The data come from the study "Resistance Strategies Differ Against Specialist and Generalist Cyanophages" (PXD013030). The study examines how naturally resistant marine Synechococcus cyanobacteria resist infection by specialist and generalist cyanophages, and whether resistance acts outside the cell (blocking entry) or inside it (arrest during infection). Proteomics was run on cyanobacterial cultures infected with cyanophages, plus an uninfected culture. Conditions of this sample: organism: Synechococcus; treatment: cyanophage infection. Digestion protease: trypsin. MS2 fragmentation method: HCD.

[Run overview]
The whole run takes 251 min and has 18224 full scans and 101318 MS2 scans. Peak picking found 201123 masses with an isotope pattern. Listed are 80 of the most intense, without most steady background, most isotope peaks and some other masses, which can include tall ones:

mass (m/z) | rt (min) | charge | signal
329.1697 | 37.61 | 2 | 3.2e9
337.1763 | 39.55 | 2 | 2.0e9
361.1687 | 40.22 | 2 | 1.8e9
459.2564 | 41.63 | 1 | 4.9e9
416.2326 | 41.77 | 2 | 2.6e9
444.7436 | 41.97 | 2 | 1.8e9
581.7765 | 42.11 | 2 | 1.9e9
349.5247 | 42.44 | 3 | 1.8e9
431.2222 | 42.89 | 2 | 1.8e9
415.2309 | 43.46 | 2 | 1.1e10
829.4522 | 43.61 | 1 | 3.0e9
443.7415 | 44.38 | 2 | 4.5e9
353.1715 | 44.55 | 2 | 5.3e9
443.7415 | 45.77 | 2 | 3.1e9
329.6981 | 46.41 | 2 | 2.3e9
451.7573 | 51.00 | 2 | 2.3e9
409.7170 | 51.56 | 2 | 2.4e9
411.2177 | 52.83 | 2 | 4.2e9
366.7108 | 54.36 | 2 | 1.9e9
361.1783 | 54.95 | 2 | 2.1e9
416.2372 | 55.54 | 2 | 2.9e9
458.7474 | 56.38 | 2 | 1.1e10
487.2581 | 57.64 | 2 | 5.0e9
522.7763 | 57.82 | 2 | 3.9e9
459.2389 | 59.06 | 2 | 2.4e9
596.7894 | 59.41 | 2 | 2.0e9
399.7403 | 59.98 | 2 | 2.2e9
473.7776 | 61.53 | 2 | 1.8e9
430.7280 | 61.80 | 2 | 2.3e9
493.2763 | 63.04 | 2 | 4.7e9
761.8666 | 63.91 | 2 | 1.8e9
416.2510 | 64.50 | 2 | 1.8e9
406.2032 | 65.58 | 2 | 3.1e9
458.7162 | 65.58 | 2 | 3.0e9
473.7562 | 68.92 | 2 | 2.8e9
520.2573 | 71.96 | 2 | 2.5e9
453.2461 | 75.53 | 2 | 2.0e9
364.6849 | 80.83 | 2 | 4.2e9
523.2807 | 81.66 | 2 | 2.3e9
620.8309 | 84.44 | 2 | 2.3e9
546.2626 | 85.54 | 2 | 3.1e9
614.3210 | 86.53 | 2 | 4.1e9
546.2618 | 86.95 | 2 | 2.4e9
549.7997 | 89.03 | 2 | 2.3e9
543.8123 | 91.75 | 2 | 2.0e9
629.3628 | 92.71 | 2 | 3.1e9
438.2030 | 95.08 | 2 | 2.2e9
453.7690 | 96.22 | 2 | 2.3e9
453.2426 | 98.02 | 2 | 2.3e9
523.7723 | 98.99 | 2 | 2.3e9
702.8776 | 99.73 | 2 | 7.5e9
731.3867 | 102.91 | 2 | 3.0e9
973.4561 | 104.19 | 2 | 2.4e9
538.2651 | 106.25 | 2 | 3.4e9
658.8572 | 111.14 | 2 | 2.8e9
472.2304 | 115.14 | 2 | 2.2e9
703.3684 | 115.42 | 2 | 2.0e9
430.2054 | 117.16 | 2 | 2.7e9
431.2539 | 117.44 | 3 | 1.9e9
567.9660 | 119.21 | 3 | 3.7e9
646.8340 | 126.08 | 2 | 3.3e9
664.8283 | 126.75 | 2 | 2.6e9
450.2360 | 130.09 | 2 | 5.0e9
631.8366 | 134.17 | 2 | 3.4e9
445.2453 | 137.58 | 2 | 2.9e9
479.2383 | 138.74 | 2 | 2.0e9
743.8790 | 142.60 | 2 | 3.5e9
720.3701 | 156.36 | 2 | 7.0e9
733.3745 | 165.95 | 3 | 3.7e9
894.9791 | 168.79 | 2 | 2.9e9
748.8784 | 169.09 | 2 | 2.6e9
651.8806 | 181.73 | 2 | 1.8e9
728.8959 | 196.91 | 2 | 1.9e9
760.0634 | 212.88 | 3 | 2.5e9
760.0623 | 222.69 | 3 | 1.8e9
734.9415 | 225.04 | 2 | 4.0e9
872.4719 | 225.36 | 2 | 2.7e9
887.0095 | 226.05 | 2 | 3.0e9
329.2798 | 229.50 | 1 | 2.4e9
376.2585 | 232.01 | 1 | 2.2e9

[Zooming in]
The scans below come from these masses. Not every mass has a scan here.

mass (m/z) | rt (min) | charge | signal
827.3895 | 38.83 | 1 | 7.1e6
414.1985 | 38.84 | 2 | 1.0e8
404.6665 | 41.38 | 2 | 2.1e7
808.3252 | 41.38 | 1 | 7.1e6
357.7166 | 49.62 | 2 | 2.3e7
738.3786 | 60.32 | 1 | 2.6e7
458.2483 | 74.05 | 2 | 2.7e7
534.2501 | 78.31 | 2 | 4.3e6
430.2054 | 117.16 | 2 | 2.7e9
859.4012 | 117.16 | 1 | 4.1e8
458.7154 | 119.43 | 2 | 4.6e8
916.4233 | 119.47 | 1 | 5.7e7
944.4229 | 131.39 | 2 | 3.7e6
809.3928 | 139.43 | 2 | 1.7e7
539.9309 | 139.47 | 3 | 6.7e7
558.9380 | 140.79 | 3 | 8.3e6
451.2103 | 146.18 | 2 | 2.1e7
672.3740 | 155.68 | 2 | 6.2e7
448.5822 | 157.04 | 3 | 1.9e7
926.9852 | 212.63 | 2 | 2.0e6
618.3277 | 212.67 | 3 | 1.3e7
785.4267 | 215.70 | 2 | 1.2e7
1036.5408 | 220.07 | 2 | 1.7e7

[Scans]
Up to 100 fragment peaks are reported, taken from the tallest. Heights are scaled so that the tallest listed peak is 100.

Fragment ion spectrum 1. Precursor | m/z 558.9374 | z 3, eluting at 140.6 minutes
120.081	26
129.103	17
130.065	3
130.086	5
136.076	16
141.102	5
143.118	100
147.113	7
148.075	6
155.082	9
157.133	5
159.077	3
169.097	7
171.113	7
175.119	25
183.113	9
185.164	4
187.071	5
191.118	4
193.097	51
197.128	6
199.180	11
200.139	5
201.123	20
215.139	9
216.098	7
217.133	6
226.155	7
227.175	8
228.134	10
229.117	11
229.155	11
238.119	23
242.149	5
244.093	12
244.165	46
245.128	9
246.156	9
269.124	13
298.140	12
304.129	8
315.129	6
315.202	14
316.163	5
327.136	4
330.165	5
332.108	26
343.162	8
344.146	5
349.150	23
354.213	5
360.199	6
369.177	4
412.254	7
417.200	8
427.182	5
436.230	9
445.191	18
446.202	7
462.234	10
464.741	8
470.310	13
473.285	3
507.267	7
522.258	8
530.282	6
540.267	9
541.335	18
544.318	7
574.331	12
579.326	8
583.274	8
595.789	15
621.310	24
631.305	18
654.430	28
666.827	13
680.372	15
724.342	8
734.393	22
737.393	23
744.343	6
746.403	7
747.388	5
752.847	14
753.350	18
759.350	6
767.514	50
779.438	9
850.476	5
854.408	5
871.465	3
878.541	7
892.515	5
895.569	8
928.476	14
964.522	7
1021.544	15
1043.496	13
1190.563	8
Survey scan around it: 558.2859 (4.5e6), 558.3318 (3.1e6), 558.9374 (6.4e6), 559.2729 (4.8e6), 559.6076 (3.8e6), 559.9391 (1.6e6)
Ion assignments: y1 +R at 175.119, y2 +A at 246.156, y3 +N at 360.199, y4 +F at 507.267, y5 +N at 621.310, y6 +L at 734.393, y7^2+ +H at 436.230, y8 +G at 928.476, y8^2+ at 464.741, y9 +D at 1043.496, y9^2+ at 522.258, y10 +F at 1190.563, y10^2+ at 595.789, y11^2+ +A at 631.305, y12^2+ +A at 666.827, y13^2+ +D at 724.342, y14^2+ +G at 752.847, b1 +(+57.02)-L at 171.113, b2 +G at 228.134, b3 +D at 343.162, y14-NH3^2+ at 744.343, a1 at 143.118, a2 at 200.139, GDA internal at 244.093, GDAA internal at 315.129, immonium F at 120.081, y14^2+ 13C at 753.350
Peptide matches: {"(+57.02)-LGDAAFDGHLNFNAR": "80%", "none of these": "20%"}

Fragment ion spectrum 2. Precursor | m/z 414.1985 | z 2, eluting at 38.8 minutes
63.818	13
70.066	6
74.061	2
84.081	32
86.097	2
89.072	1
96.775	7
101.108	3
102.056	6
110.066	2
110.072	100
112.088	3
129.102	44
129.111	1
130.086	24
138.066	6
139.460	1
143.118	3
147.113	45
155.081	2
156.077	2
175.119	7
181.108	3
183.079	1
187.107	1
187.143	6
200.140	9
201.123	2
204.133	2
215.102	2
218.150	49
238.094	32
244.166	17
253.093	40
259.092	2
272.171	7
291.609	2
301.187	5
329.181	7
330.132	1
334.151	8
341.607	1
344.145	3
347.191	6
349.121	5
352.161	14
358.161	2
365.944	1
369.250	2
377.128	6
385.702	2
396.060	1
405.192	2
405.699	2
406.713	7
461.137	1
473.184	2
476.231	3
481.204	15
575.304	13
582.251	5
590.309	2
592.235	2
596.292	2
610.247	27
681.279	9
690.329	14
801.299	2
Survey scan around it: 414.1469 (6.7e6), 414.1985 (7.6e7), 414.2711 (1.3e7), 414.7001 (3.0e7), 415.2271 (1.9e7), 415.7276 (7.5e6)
Ion assignments: y1 +K at 147.113, y2 +A at 218.150, y3 +E at 347.191, y4 +E at 476.231, y5 +V at 575.304, y6 +D at 690.329, b2 +HD at 253.093, b3 +V at 352.161, b4 +E at 481.204, b5 +E at 610.247, b6 +A at 681.279, y1-H2O at 129.102, y1-NH3 at 130.086, y2-H2O at 200.140, y2-NH3 at 201.123, y3-H2O at 329.181, b3-H2O at 334.151, b5-H2O at 592.235, a5 at 582.251, precursor-H2O^2+ at 405.192, DV-CO internal at 187.107, DV internal at 215.102, EE internal at 259.092, EEA internal at 330.132, DVE internal at 344.145, VEE internal at 358.161, DVEE internal at 473.184, immonium K-NH3 at 84.081, immonium K at 101.108, immonium E at 102.056, immonium H at 110.072
Peptide matches: {"HDVEEAK": "99%"}

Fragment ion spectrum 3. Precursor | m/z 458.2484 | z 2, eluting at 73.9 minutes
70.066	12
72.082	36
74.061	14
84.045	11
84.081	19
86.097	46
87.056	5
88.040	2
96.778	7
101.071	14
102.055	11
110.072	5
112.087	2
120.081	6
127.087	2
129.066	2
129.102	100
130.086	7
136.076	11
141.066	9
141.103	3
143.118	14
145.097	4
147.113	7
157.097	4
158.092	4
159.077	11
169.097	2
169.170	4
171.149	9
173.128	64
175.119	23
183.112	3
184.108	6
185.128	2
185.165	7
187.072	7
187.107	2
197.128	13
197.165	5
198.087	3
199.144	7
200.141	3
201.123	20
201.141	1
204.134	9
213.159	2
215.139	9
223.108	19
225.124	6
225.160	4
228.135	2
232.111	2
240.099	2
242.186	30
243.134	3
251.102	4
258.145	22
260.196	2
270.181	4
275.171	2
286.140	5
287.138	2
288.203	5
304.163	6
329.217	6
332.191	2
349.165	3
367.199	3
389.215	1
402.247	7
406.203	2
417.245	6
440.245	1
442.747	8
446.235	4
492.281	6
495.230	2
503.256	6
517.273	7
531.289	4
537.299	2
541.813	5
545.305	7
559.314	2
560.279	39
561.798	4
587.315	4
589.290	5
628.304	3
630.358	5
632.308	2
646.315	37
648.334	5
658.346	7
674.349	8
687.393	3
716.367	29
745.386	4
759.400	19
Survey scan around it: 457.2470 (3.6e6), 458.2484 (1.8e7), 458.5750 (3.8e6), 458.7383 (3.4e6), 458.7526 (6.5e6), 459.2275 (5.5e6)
Ion assignments: y1 +R at 175.119, y2 +L at 288.203, y3 +N at 402.247, y4 +D at 517.273, y5 +E at 646.315, y6 +L at 759.400, b1 +(+57.02)-V at 157.097, b2 +L at 270.181, y1-NH3 at 158.092, a1 at 129.102, a2 at 242.186, immonium V at 72.082, immonium E-H2O at 84.045, immonium L/I at 86.097, immonium N at 87.056, immonium D at 88.040, immonium E at 102.055, immonium R-NH3 at 112.087
Peptide matches: {"(+57.02)-VLEDNLR": "75%", "none of these": "25%"}

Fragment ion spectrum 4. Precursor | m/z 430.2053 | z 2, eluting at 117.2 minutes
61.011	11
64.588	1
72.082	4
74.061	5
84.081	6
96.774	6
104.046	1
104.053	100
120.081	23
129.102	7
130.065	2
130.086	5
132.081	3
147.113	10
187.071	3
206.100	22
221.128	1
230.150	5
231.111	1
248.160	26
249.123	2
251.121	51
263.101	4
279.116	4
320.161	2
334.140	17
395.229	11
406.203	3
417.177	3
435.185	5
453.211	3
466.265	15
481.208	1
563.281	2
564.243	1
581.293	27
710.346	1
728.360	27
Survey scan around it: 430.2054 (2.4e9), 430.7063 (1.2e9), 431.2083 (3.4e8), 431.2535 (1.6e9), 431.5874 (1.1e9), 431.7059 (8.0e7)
Ion assignments: y1 +K at 147.113, y2 +T at 248.160, y3 +F at 395.229, y4 +A at 466.265, y5 +D at 581.293, y6 +F at 728.360, b2 +MF at 279.116, y1-H2O at 129.102, y1-NH3 at 130.086, y2-H2O at 230.150, y5-H2O at 563.281, y6-H2O at 710.346, a2 at 251.121, DA internal at 187.071, FT-CO internal at 221.128, FT-H2O internal at 231.111, FT internal at 249.123, FD internal at 263.101, AFT internal at 320.161, FDA internal at 334.140, DAFT internal at 435.185, FDAF internal at 481.208, immonium T at 74.061, immonium K-NH3 at 84.081, immonium M at 104.053, immonium F at 120.081
Peptide matches: {"MFDAFTK": "99%"}

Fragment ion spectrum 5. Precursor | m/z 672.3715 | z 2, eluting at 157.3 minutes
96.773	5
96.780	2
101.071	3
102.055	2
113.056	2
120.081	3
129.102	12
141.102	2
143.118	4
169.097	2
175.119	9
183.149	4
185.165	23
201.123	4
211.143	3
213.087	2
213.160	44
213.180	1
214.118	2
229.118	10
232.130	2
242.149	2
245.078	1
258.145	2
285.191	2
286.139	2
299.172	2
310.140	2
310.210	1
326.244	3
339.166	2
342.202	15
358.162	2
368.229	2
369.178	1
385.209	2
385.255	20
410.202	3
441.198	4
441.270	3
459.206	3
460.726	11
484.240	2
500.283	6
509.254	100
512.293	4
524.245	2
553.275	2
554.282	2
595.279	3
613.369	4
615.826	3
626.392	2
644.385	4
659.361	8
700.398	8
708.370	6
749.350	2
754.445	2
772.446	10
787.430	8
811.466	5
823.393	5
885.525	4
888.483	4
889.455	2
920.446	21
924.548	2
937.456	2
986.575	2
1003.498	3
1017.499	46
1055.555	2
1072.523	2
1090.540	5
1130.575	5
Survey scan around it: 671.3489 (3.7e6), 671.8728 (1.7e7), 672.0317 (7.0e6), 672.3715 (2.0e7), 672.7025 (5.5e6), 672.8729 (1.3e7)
Ion assignments: none
Peptide matches: unassigned

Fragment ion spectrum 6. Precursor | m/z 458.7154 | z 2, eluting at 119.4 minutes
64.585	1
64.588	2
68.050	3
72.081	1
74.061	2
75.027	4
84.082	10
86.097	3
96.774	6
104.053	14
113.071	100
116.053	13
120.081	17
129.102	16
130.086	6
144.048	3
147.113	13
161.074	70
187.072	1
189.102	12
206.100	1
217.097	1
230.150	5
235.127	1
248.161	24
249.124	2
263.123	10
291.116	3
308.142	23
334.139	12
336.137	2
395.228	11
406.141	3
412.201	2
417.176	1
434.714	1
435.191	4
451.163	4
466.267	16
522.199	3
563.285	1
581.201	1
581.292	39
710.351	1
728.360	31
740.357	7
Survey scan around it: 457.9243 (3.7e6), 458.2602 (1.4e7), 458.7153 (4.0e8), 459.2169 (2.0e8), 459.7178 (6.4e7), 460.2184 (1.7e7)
Relative to scan 4, the neutral mass is about 57.02 Da heavier. The peaks in common include that scan's y1, y2, y3, y4, y5 and y6. Moved by the same mass: scan 4's b2 to 336.137.
Ion assignments: y1 +K at 147.113, y2 +T at 248.161, y3 +F at 395.228, y4 +A at 466.267, y5 +D at 581.292, y6 +F at 728.360, b2 +(+57.02)-MF at 336.137, b3 +D at 451.163, b4 +A at 522.199, y1-H2O at 129.102, y1-NH3 at 130.086, y2-H2O at 230.150, y5-H2O at 563.285, y6-H2O at 710.351, a1 at 161.074, a2 at 308.142, DA internal at 187.072, FT internal at 249.124, FDA internal at 334.139, immonium T at 74.061, immonium K-NH3 at 84.082, immonium M at 104.053, immonium F at 120.081
Peptide matches: {"(+57.02)-MFDAFTK": "80%", "M(+57.02)FDAFTK": "10%"}

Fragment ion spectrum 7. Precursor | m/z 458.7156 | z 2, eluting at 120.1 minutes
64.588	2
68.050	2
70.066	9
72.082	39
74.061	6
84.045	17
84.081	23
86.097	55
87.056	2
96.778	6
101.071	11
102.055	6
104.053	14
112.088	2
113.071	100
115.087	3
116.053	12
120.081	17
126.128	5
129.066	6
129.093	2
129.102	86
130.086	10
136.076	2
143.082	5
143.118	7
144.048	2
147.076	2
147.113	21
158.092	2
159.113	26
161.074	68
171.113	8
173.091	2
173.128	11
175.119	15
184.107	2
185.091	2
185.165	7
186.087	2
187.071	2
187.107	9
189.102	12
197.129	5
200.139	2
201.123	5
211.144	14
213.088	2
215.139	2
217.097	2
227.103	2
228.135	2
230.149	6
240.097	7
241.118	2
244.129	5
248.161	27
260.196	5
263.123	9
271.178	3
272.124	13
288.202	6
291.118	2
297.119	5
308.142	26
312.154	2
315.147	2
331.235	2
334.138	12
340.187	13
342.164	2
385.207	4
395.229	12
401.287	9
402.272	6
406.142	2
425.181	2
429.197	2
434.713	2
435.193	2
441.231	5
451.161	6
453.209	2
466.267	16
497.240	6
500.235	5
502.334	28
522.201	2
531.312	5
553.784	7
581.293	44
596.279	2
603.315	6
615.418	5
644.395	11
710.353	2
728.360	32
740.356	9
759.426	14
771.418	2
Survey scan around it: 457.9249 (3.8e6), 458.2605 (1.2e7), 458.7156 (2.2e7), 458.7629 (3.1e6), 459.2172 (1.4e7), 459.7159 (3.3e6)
Compared with scan 4, this peptide measures about 57.02 Da heavier. Recurring here: scan 4's y1, y2, y3, y4, y5 and y6.
Ion assignments: y1 +K at 147.113, y2 +T at 248.161, y3 +F at 395.229, y4 +A at 466.267, y5 +D at 581.293, y6 +F at 728.360, b3 +(+57.02)-MFD at 451.161, b4 +A at 522.201, y1-H2O at 129.102, y1-NH3 at 130.086, y2-H2O at 230.149, y6-H2O at 710.353, a1 at 161.074, a2 at 308.142, FDA internal at 334.138, immonium T at 74.061, immonium K-NH3 at 84.081, immonium M at 104.053, immonium F at 120.081
Peptide matches: {"(+57.02)-MFDAFTK": "85%", "M(+57.02)FDAFTK": "5%"}

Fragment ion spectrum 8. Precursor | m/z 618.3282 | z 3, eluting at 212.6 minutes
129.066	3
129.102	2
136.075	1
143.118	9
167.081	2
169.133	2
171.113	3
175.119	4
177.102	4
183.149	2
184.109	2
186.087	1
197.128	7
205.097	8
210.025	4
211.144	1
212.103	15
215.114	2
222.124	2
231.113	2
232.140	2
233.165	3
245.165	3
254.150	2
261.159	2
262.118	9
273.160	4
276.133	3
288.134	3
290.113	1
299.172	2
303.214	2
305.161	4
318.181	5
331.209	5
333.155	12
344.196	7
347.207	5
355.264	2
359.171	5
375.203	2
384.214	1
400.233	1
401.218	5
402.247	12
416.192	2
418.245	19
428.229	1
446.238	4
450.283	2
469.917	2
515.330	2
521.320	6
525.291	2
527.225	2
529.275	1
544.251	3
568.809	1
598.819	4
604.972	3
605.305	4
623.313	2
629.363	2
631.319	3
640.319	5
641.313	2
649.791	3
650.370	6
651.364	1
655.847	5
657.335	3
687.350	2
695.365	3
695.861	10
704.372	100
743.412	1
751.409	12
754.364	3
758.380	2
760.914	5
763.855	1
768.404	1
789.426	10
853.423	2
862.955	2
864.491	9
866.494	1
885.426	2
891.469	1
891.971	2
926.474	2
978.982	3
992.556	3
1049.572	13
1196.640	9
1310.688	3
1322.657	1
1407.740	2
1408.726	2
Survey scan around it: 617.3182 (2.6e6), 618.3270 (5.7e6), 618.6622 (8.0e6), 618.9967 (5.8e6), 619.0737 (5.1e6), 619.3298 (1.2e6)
Ion assignments: y2 +RK at 303.214, y3 +F at 450.283, y4 +A at 521.320, y4^2+ at 261.159, y5 +E at 650.370, y6 +T at 751.409, y7 +L at 864.491, y8 +Q at 992.556, y9 +G at 1049.572, y9^2+ at 525.291, y10 +F at 1196.640, y10^2+ at 598.819, y11 +N at 1310.688, y11^2+ at 655.847, y12 +P at 1407.740, y12^2+ at 704.372, y13^2+ +L at 760.914, y14^2+ +G at 789.426, y15^2+ +F at 862.955, y16^2+ +G at 891.469, b2 +AG at 129.066, b3 +F at 276.133, b4 +G at 333.155, b5 +L at 446.238, b7 +PN at 657.335, y1-H2O at 129.102, y12-H2O^2+ at 695.365, y12-NH3^2+ at 695.861, b5-H2O at 428.229, a4 at 305.161, a5 at 418.245, GL-CO internal at 143.118, GL internal at 171.113, GF-CO internal at 177.102, LP-CO internal at 183.149, PN-CO internal at 184.109, GQ internal at 186.087, GF internal at 205.097, LP internal at 211.144, PN internal at 212.103, NF internal at 262.118, GQL internal at 299.172, FGL internal at 318.181, PNF internal at 359.171, GFGL internal at 375.203, PNFG internal at 416.192, PNFGQ internal at 544.251, y16^2+ 13C at 891.971
Peptide matches: {"AGFGLPNFGQLTEAFRK": "99%"}

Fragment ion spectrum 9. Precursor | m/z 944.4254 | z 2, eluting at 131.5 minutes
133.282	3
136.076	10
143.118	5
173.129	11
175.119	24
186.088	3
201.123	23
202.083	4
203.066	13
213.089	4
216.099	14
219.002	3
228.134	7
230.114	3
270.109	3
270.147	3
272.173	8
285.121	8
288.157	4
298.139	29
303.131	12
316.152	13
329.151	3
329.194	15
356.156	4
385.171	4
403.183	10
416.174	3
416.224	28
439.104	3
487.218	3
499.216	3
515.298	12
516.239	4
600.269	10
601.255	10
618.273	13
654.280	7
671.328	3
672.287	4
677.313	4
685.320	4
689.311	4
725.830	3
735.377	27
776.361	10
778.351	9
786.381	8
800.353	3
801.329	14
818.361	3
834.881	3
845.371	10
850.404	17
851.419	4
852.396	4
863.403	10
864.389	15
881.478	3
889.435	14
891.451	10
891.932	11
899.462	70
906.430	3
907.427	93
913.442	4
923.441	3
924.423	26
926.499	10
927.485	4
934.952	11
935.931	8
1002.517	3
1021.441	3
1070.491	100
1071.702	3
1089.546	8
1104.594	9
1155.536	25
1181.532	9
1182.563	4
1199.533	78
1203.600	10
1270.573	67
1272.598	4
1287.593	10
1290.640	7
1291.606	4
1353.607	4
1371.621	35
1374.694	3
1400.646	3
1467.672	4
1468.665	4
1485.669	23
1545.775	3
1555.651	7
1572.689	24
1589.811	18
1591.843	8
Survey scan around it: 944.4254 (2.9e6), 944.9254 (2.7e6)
Ion assignments: none
Peptide matches: not identified

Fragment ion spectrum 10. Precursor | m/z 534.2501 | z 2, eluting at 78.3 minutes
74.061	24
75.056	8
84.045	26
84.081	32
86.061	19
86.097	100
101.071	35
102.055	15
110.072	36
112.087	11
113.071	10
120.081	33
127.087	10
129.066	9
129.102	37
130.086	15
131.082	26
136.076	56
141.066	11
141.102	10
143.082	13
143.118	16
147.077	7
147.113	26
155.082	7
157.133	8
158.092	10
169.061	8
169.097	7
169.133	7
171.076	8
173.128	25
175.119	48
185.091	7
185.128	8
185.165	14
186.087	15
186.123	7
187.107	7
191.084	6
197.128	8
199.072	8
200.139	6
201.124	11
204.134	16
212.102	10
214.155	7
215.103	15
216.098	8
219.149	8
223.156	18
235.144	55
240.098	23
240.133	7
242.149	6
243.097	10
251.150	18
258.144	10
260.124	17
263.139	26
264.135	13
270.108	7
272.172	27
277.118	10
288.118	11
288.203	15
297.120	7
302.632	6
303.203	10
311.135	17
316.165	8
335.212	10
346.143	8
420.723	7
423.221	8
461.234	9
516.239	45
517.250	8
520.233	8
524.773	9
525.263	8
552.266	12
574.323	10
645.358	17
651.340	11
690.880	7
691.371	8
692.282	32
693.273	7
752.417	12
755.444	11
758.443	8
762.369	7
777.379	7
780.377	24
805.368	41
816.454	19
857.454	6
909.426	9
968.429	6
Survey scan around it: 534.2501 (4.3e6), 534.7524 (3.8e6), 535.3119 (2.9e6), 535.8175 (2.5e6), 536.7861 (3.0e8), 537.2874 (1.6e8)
Ion assignments: y1 +K at 147.113, y3 +FE at 423.221, y4 +E at 552.266, y5 +V at 651.340, y6 +E at 780.377, y7 +E at 909.426, b2 +(+57.02)-TE at 288.118, b4 +EV at 516.239, y1-H2O at 129.102, y1-NH3 at 130.086, y2-H2O at 258.144, y6-H2O at 762.369, b2-H2O at 270.108, a1 at 131.082, a2 at 260.124, immonium T at 74.061, immonium E-H2O at 84.045, immonium K-NH3 at 84.081, immonium E at 102.055, immonium F at 120.081
Peptide matches: {"(+57.02)-TEEVEFEK": "65%", "none of these": "35%"}

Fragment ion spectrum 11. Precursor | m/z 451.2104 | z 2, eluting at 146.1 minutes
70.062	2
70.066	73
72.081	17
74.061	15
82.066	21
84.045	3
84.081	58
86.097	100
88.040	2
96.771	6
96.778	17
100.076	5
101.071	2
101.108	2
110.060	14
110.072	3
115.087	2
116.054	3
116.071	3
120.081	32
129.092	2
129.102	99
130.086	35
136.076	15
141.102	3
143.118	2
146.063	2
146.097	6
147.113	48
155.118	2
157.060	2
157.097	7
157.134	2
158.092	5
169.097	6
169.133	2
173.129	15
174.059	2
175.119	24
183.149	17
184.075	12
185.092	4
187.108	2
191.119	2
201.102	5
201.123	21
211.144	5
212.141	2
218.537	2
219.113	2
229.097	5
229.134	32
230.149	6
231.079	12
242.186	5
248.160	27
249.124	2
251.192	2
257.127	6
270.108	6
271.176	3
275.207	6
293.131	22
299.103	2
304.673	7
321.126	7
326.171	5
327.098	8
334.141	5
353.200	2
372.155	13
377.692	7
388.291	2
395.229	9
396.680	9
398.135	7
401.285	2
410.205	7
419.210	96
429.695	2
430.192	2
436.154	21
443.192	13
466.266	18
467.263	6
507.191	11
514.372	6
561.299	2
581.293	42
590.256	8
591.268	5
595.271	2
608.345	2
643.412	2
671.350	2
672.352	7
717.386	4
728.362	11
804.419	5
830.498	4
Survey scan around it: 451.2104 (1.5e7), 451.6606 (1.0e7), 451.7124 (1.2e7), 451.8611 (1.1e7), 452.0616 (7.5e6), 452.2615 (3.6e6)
Compared with scan 7, this peptide measures about 15.01 Da lighter. Shared peaks include that scan's y1, y2, y3, y4, y5 and y6. Moved by the same mass: scan 7's b3 to 436.154, b4 to 507.191.
Ion assignments: y1 +K at 147.113, y2 +T at 248.160, y3 +F at 395.229, y4 +A at 466.266, y5 +D at 581.293, y6 +F at 728.362, b1 +(+42.01)-M at 174.059, b2 +F at 321.126, b3 +D at 436.154, b4 +A at 507.191, y1-H2O at 129.102, y1-NH3 at 130.086, y2-H2O at 230.149, a1 at 146.063, a2 at 293.131, FDA internal at 334.141, immonium T at 74.061, immonium K-NH3 at 84.081, immonium D at 88.040, immonium K at 101.108, immonium F at 120.081
Peptide matches: {"(+42.01)-MFDAFTK": "99%"}

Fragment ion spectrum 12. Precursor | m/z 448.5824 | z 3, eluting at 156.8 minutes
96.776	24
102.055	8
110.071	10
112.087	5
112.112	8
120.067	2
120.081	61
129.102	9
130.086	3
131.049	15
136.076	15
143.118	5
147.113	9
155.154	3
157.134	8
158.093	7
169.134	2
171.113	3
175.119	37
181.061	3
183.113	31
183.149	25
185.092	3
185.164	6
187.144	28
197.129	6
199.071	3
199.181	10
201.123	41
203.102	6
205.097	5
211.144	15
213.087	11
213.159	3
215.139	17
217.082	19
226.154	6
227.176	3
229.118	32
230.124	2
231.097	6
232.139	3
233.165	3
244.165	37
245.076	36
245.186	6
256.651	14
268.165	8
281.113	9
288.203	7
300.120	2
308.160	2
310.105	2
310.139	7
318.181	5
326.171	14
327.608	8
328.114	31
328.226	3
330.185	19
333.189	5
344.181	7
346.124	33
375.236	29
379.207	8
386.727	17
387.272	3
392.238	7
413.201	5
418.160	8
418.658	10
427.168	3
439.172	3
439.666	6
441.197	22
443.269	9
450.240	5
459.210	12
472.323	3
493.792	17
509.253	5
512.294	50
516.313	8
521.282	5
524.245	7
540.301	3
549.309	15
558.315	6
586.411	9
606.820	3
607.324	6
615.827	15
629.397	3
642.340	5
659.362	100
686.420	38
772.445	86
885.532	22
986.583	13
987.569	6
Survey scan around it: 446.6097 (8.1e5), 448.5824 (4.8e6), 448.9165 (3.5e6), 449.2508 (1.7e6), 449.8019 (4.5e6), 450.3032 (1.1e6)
Ion assignments: none
Peptide matches: unknown

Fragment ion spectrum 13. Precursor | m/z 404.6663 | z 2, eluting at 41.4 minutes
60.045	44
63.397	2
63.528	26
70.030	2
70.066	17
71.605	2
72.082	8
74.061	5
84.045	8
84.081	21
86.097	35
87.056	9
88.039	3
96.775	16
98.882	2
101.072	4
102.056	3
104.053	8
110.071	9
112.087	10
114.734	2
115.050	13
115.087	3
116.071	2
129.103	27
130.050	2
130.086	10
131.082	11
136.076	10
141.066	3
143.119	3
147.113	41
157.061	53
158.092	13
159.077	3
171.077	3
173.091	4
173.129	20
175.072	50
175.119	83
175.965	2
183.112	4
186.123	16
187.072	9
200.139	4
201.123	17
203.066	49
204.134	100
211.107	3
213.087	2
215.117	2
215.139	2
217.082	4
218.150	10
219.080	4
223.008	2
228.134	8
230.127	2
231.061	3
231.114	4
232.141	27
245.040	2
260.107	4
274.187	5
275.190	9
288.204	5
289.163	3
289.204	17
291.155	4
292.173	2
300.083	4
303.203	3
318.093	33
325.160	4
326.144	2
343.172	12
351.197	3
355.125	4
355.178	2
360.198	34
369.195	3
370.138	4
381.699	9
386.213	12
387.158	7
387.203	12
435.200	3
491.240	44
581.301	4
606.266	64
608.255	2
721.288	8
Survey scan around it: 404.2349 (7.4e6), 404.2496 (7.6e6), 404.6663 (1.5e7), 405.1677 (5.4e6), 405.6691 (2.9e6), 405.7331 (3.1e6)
Ion assignments: y1 +R at 175.119, y2 +G at 232.141, y3 +Q at 360.198, y4 +M at 491.240, y5 +D at 606.266, y6 +D at 721.288, b2 +SD at 203.066, b3 +D at 318.093, y1-NH3 at 158.092, y2-NH3 at 215.117, y3-NH3 at 343.172, b3-H2O at 300.083, a1 at 60.045, a2 at 175.072, DD internal at 231.061, MQ internal at 260.107, immonium Q-NH3 at 84.045, immonium D at 88.039, immonium Q at 101.072, immonium M at 104.053, immonium R-NH3 at 112.087
Peptide matches: {"SDDMQGR": "99%"}

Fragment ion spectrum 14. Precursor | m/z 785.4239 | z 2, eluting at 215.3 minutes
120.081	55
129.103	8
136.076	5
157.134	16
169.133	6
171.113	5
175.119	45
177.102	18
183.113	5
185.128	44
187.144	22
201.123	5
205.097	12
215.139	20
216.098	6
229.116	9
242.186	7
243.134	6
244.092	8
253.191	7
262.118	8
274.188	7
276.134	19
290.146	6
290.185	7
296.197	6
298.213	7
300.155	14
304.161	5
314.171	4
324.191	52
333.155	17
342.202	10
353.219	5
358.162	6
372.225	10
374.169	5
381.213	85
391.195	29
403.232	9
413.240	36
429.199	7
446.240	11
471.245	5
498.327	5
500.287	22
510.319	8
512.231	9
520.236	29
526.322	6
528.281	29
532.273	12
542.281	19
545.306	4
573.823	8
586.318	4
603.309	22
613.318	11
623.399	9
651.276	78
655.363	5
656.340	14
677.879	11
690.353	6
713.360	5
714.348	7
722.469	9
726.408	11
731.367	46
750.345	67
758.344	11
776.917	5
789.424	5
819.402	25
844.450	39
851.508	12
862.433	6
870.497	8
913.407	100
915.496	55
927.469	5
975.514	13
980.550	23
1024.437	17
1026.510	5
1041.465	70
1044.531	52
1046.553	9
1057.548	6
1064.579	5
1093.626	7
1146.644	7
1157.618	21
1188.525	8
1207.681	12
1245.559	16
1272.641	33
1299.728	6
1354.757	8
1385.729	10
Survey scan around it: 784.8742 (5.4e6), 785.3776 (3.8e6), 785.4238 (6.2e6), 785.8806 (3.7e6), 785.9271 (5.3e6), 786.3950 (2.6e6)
Ion assignments: none
Peptide matches: unassigned

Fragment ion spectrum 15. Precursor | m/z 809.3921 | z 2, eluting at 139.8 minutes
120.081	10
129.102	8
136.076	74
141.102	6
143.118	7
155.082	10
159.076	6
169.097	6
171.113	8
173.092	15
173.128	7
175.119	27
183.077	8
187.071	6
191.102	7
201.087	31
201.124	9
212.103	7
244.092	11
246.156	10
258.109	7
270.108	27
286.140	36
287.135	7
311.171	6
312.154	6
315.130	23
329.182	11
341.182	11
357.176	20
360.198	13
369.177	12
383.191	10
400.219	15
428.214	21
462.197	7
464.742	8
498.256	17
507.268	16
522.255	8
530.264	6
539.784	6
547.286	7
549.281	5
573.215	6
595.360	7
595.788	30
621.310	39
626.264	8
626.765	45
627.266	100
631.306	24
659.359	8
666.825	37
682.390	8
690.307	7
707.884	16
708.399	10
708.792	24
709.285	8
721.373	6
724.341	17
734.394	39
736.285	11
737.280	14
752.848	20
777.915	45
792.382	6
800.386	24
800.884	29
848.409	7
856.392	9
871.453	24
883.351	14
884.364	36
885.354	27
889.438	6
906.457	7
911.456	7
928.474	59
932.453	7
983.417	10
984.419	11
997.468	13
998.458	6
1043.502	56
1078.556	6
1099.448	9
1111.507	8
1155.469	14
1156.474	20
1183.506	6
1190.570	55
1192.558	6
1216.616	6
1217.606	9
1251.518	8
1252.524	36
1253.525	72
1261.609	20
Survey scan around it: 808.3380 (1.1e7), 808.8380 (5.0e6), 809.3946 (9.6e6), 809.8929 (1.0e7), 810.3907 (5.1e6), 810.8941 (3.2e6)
Ion assignments: y1 +R at 175.119, y2 +A at 246.156, y3 +N at 360.198, y4 +F at 507.268, y5 +N at 621.310, y6 +L at 734.394, y7 +H at 871.453, y8 +G at 928.474, y8^2+ at 464.742, y9 +D at 1043.502, y9^2+ at 522.255, y10 +F at 1190.570, y10^2+ at 595.788, y11 +A at 1261.609, y11^2+ at 631.306, y12^2+ +A at 666.825, y13^2+ +D at 724.341, y14^2+ +G at 752.848, b2 +LG at 171.113, b3 +D at 286.140, b4 +A at 357.176, b5 +A at 428.214, b7 +FD at 690.307, b10 +GHL at 997.468, b11 +N at 1111.507, y8-NH3 at 911.456, a2 at 143.118, a4 at 329.182, a5 at 400.219, precursor-H2O^2+ at 800.386, precursor-NH3^2+ at 800.884, GDA internal at 244.092, DAA internal at 258.109, GDAA internal at 315.130, immonium F at 120.081
Peptide matches: {"LGDAAFDGHLNFNAR": "99%"}

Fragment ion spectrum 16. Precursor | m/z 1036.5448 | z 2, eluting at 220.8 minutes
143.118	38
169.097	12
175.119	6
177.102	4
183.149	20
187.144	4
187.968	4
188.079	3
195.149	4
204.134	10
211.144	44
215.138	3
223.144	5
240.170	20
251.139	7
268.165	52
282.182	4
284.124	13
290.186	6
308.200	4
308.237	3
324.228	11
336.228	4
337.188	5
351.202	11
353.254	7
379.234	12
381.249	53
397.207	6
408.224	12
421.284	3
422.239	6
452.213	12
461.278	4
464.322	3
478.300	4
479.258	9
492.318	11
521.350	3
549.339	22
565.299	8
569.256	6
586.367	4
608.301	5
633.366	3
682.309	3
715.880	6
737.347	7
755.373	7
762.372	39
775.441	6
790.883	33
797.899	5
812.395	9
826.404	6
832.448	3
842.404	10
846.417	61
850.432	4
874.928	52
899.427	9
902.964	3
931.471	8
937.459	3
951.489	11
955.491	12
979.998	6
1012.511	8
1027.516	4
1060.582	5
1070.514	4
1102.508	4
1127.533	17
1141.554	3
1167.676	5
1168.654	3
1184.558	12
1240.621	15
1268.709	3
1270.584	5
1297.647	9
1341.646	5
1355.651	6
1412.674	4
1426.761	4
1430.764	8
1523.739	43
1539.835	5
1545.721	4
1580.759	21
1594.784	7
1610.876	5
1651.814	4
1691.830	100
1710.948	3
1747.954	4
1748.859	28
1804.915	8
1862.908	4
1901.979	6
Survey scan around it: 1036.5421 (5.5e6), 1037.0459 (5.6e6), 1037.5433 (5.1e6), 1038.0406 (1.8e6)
Ion assignments: none
Peptide matches: no peptide assigned

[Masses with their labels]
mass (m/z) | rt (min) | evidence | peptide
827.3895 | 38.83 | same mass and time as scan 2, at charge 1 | HDVEEAK
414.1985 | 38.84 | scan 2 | HDVEEAK
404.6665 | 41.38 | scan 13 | SDDMQGR
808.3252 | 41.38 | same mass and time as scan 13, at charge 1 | SDDMQGR
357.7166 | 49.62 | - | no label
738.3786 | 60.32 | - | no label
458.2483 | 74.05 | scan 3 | (+57.02)-VLEDNLR (uncertain)
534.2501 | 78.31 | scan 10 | (+57.02)-TEEVEFEK (uncertain)
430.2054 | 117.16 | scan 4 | MFDAFTK
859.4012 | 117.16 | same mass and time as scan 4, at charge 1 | MFDAFTK
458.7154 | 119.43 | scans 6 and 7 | (+57.02)-MFDAFTK (site uncertain)
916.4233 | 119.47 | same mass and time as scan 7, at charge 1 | (+57.02)-MFDAFTK (site uncertain)
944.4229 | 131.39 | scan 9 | no label
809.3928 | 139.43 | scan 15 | LGDAAFDGHLNFNAR
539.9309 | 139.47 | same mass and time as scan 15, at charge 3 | LGDAAFDGHLNFNAR
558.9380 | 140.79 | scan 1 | (+57.02)-LGDAAFDGHLNFNAR (uncertain)
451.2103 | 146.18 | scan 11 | (+42.01)-MFDAFTK
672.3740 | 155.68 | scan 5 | no label
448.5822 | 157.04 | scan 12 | no label
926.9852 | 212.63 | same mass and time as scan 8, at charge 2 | AGFGLPNFGQLTEAFRK
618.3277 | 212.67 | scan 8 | AGFGLPNFGQLTEAFRK
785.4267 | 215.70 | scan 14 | no label
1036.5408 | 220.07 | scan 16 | no label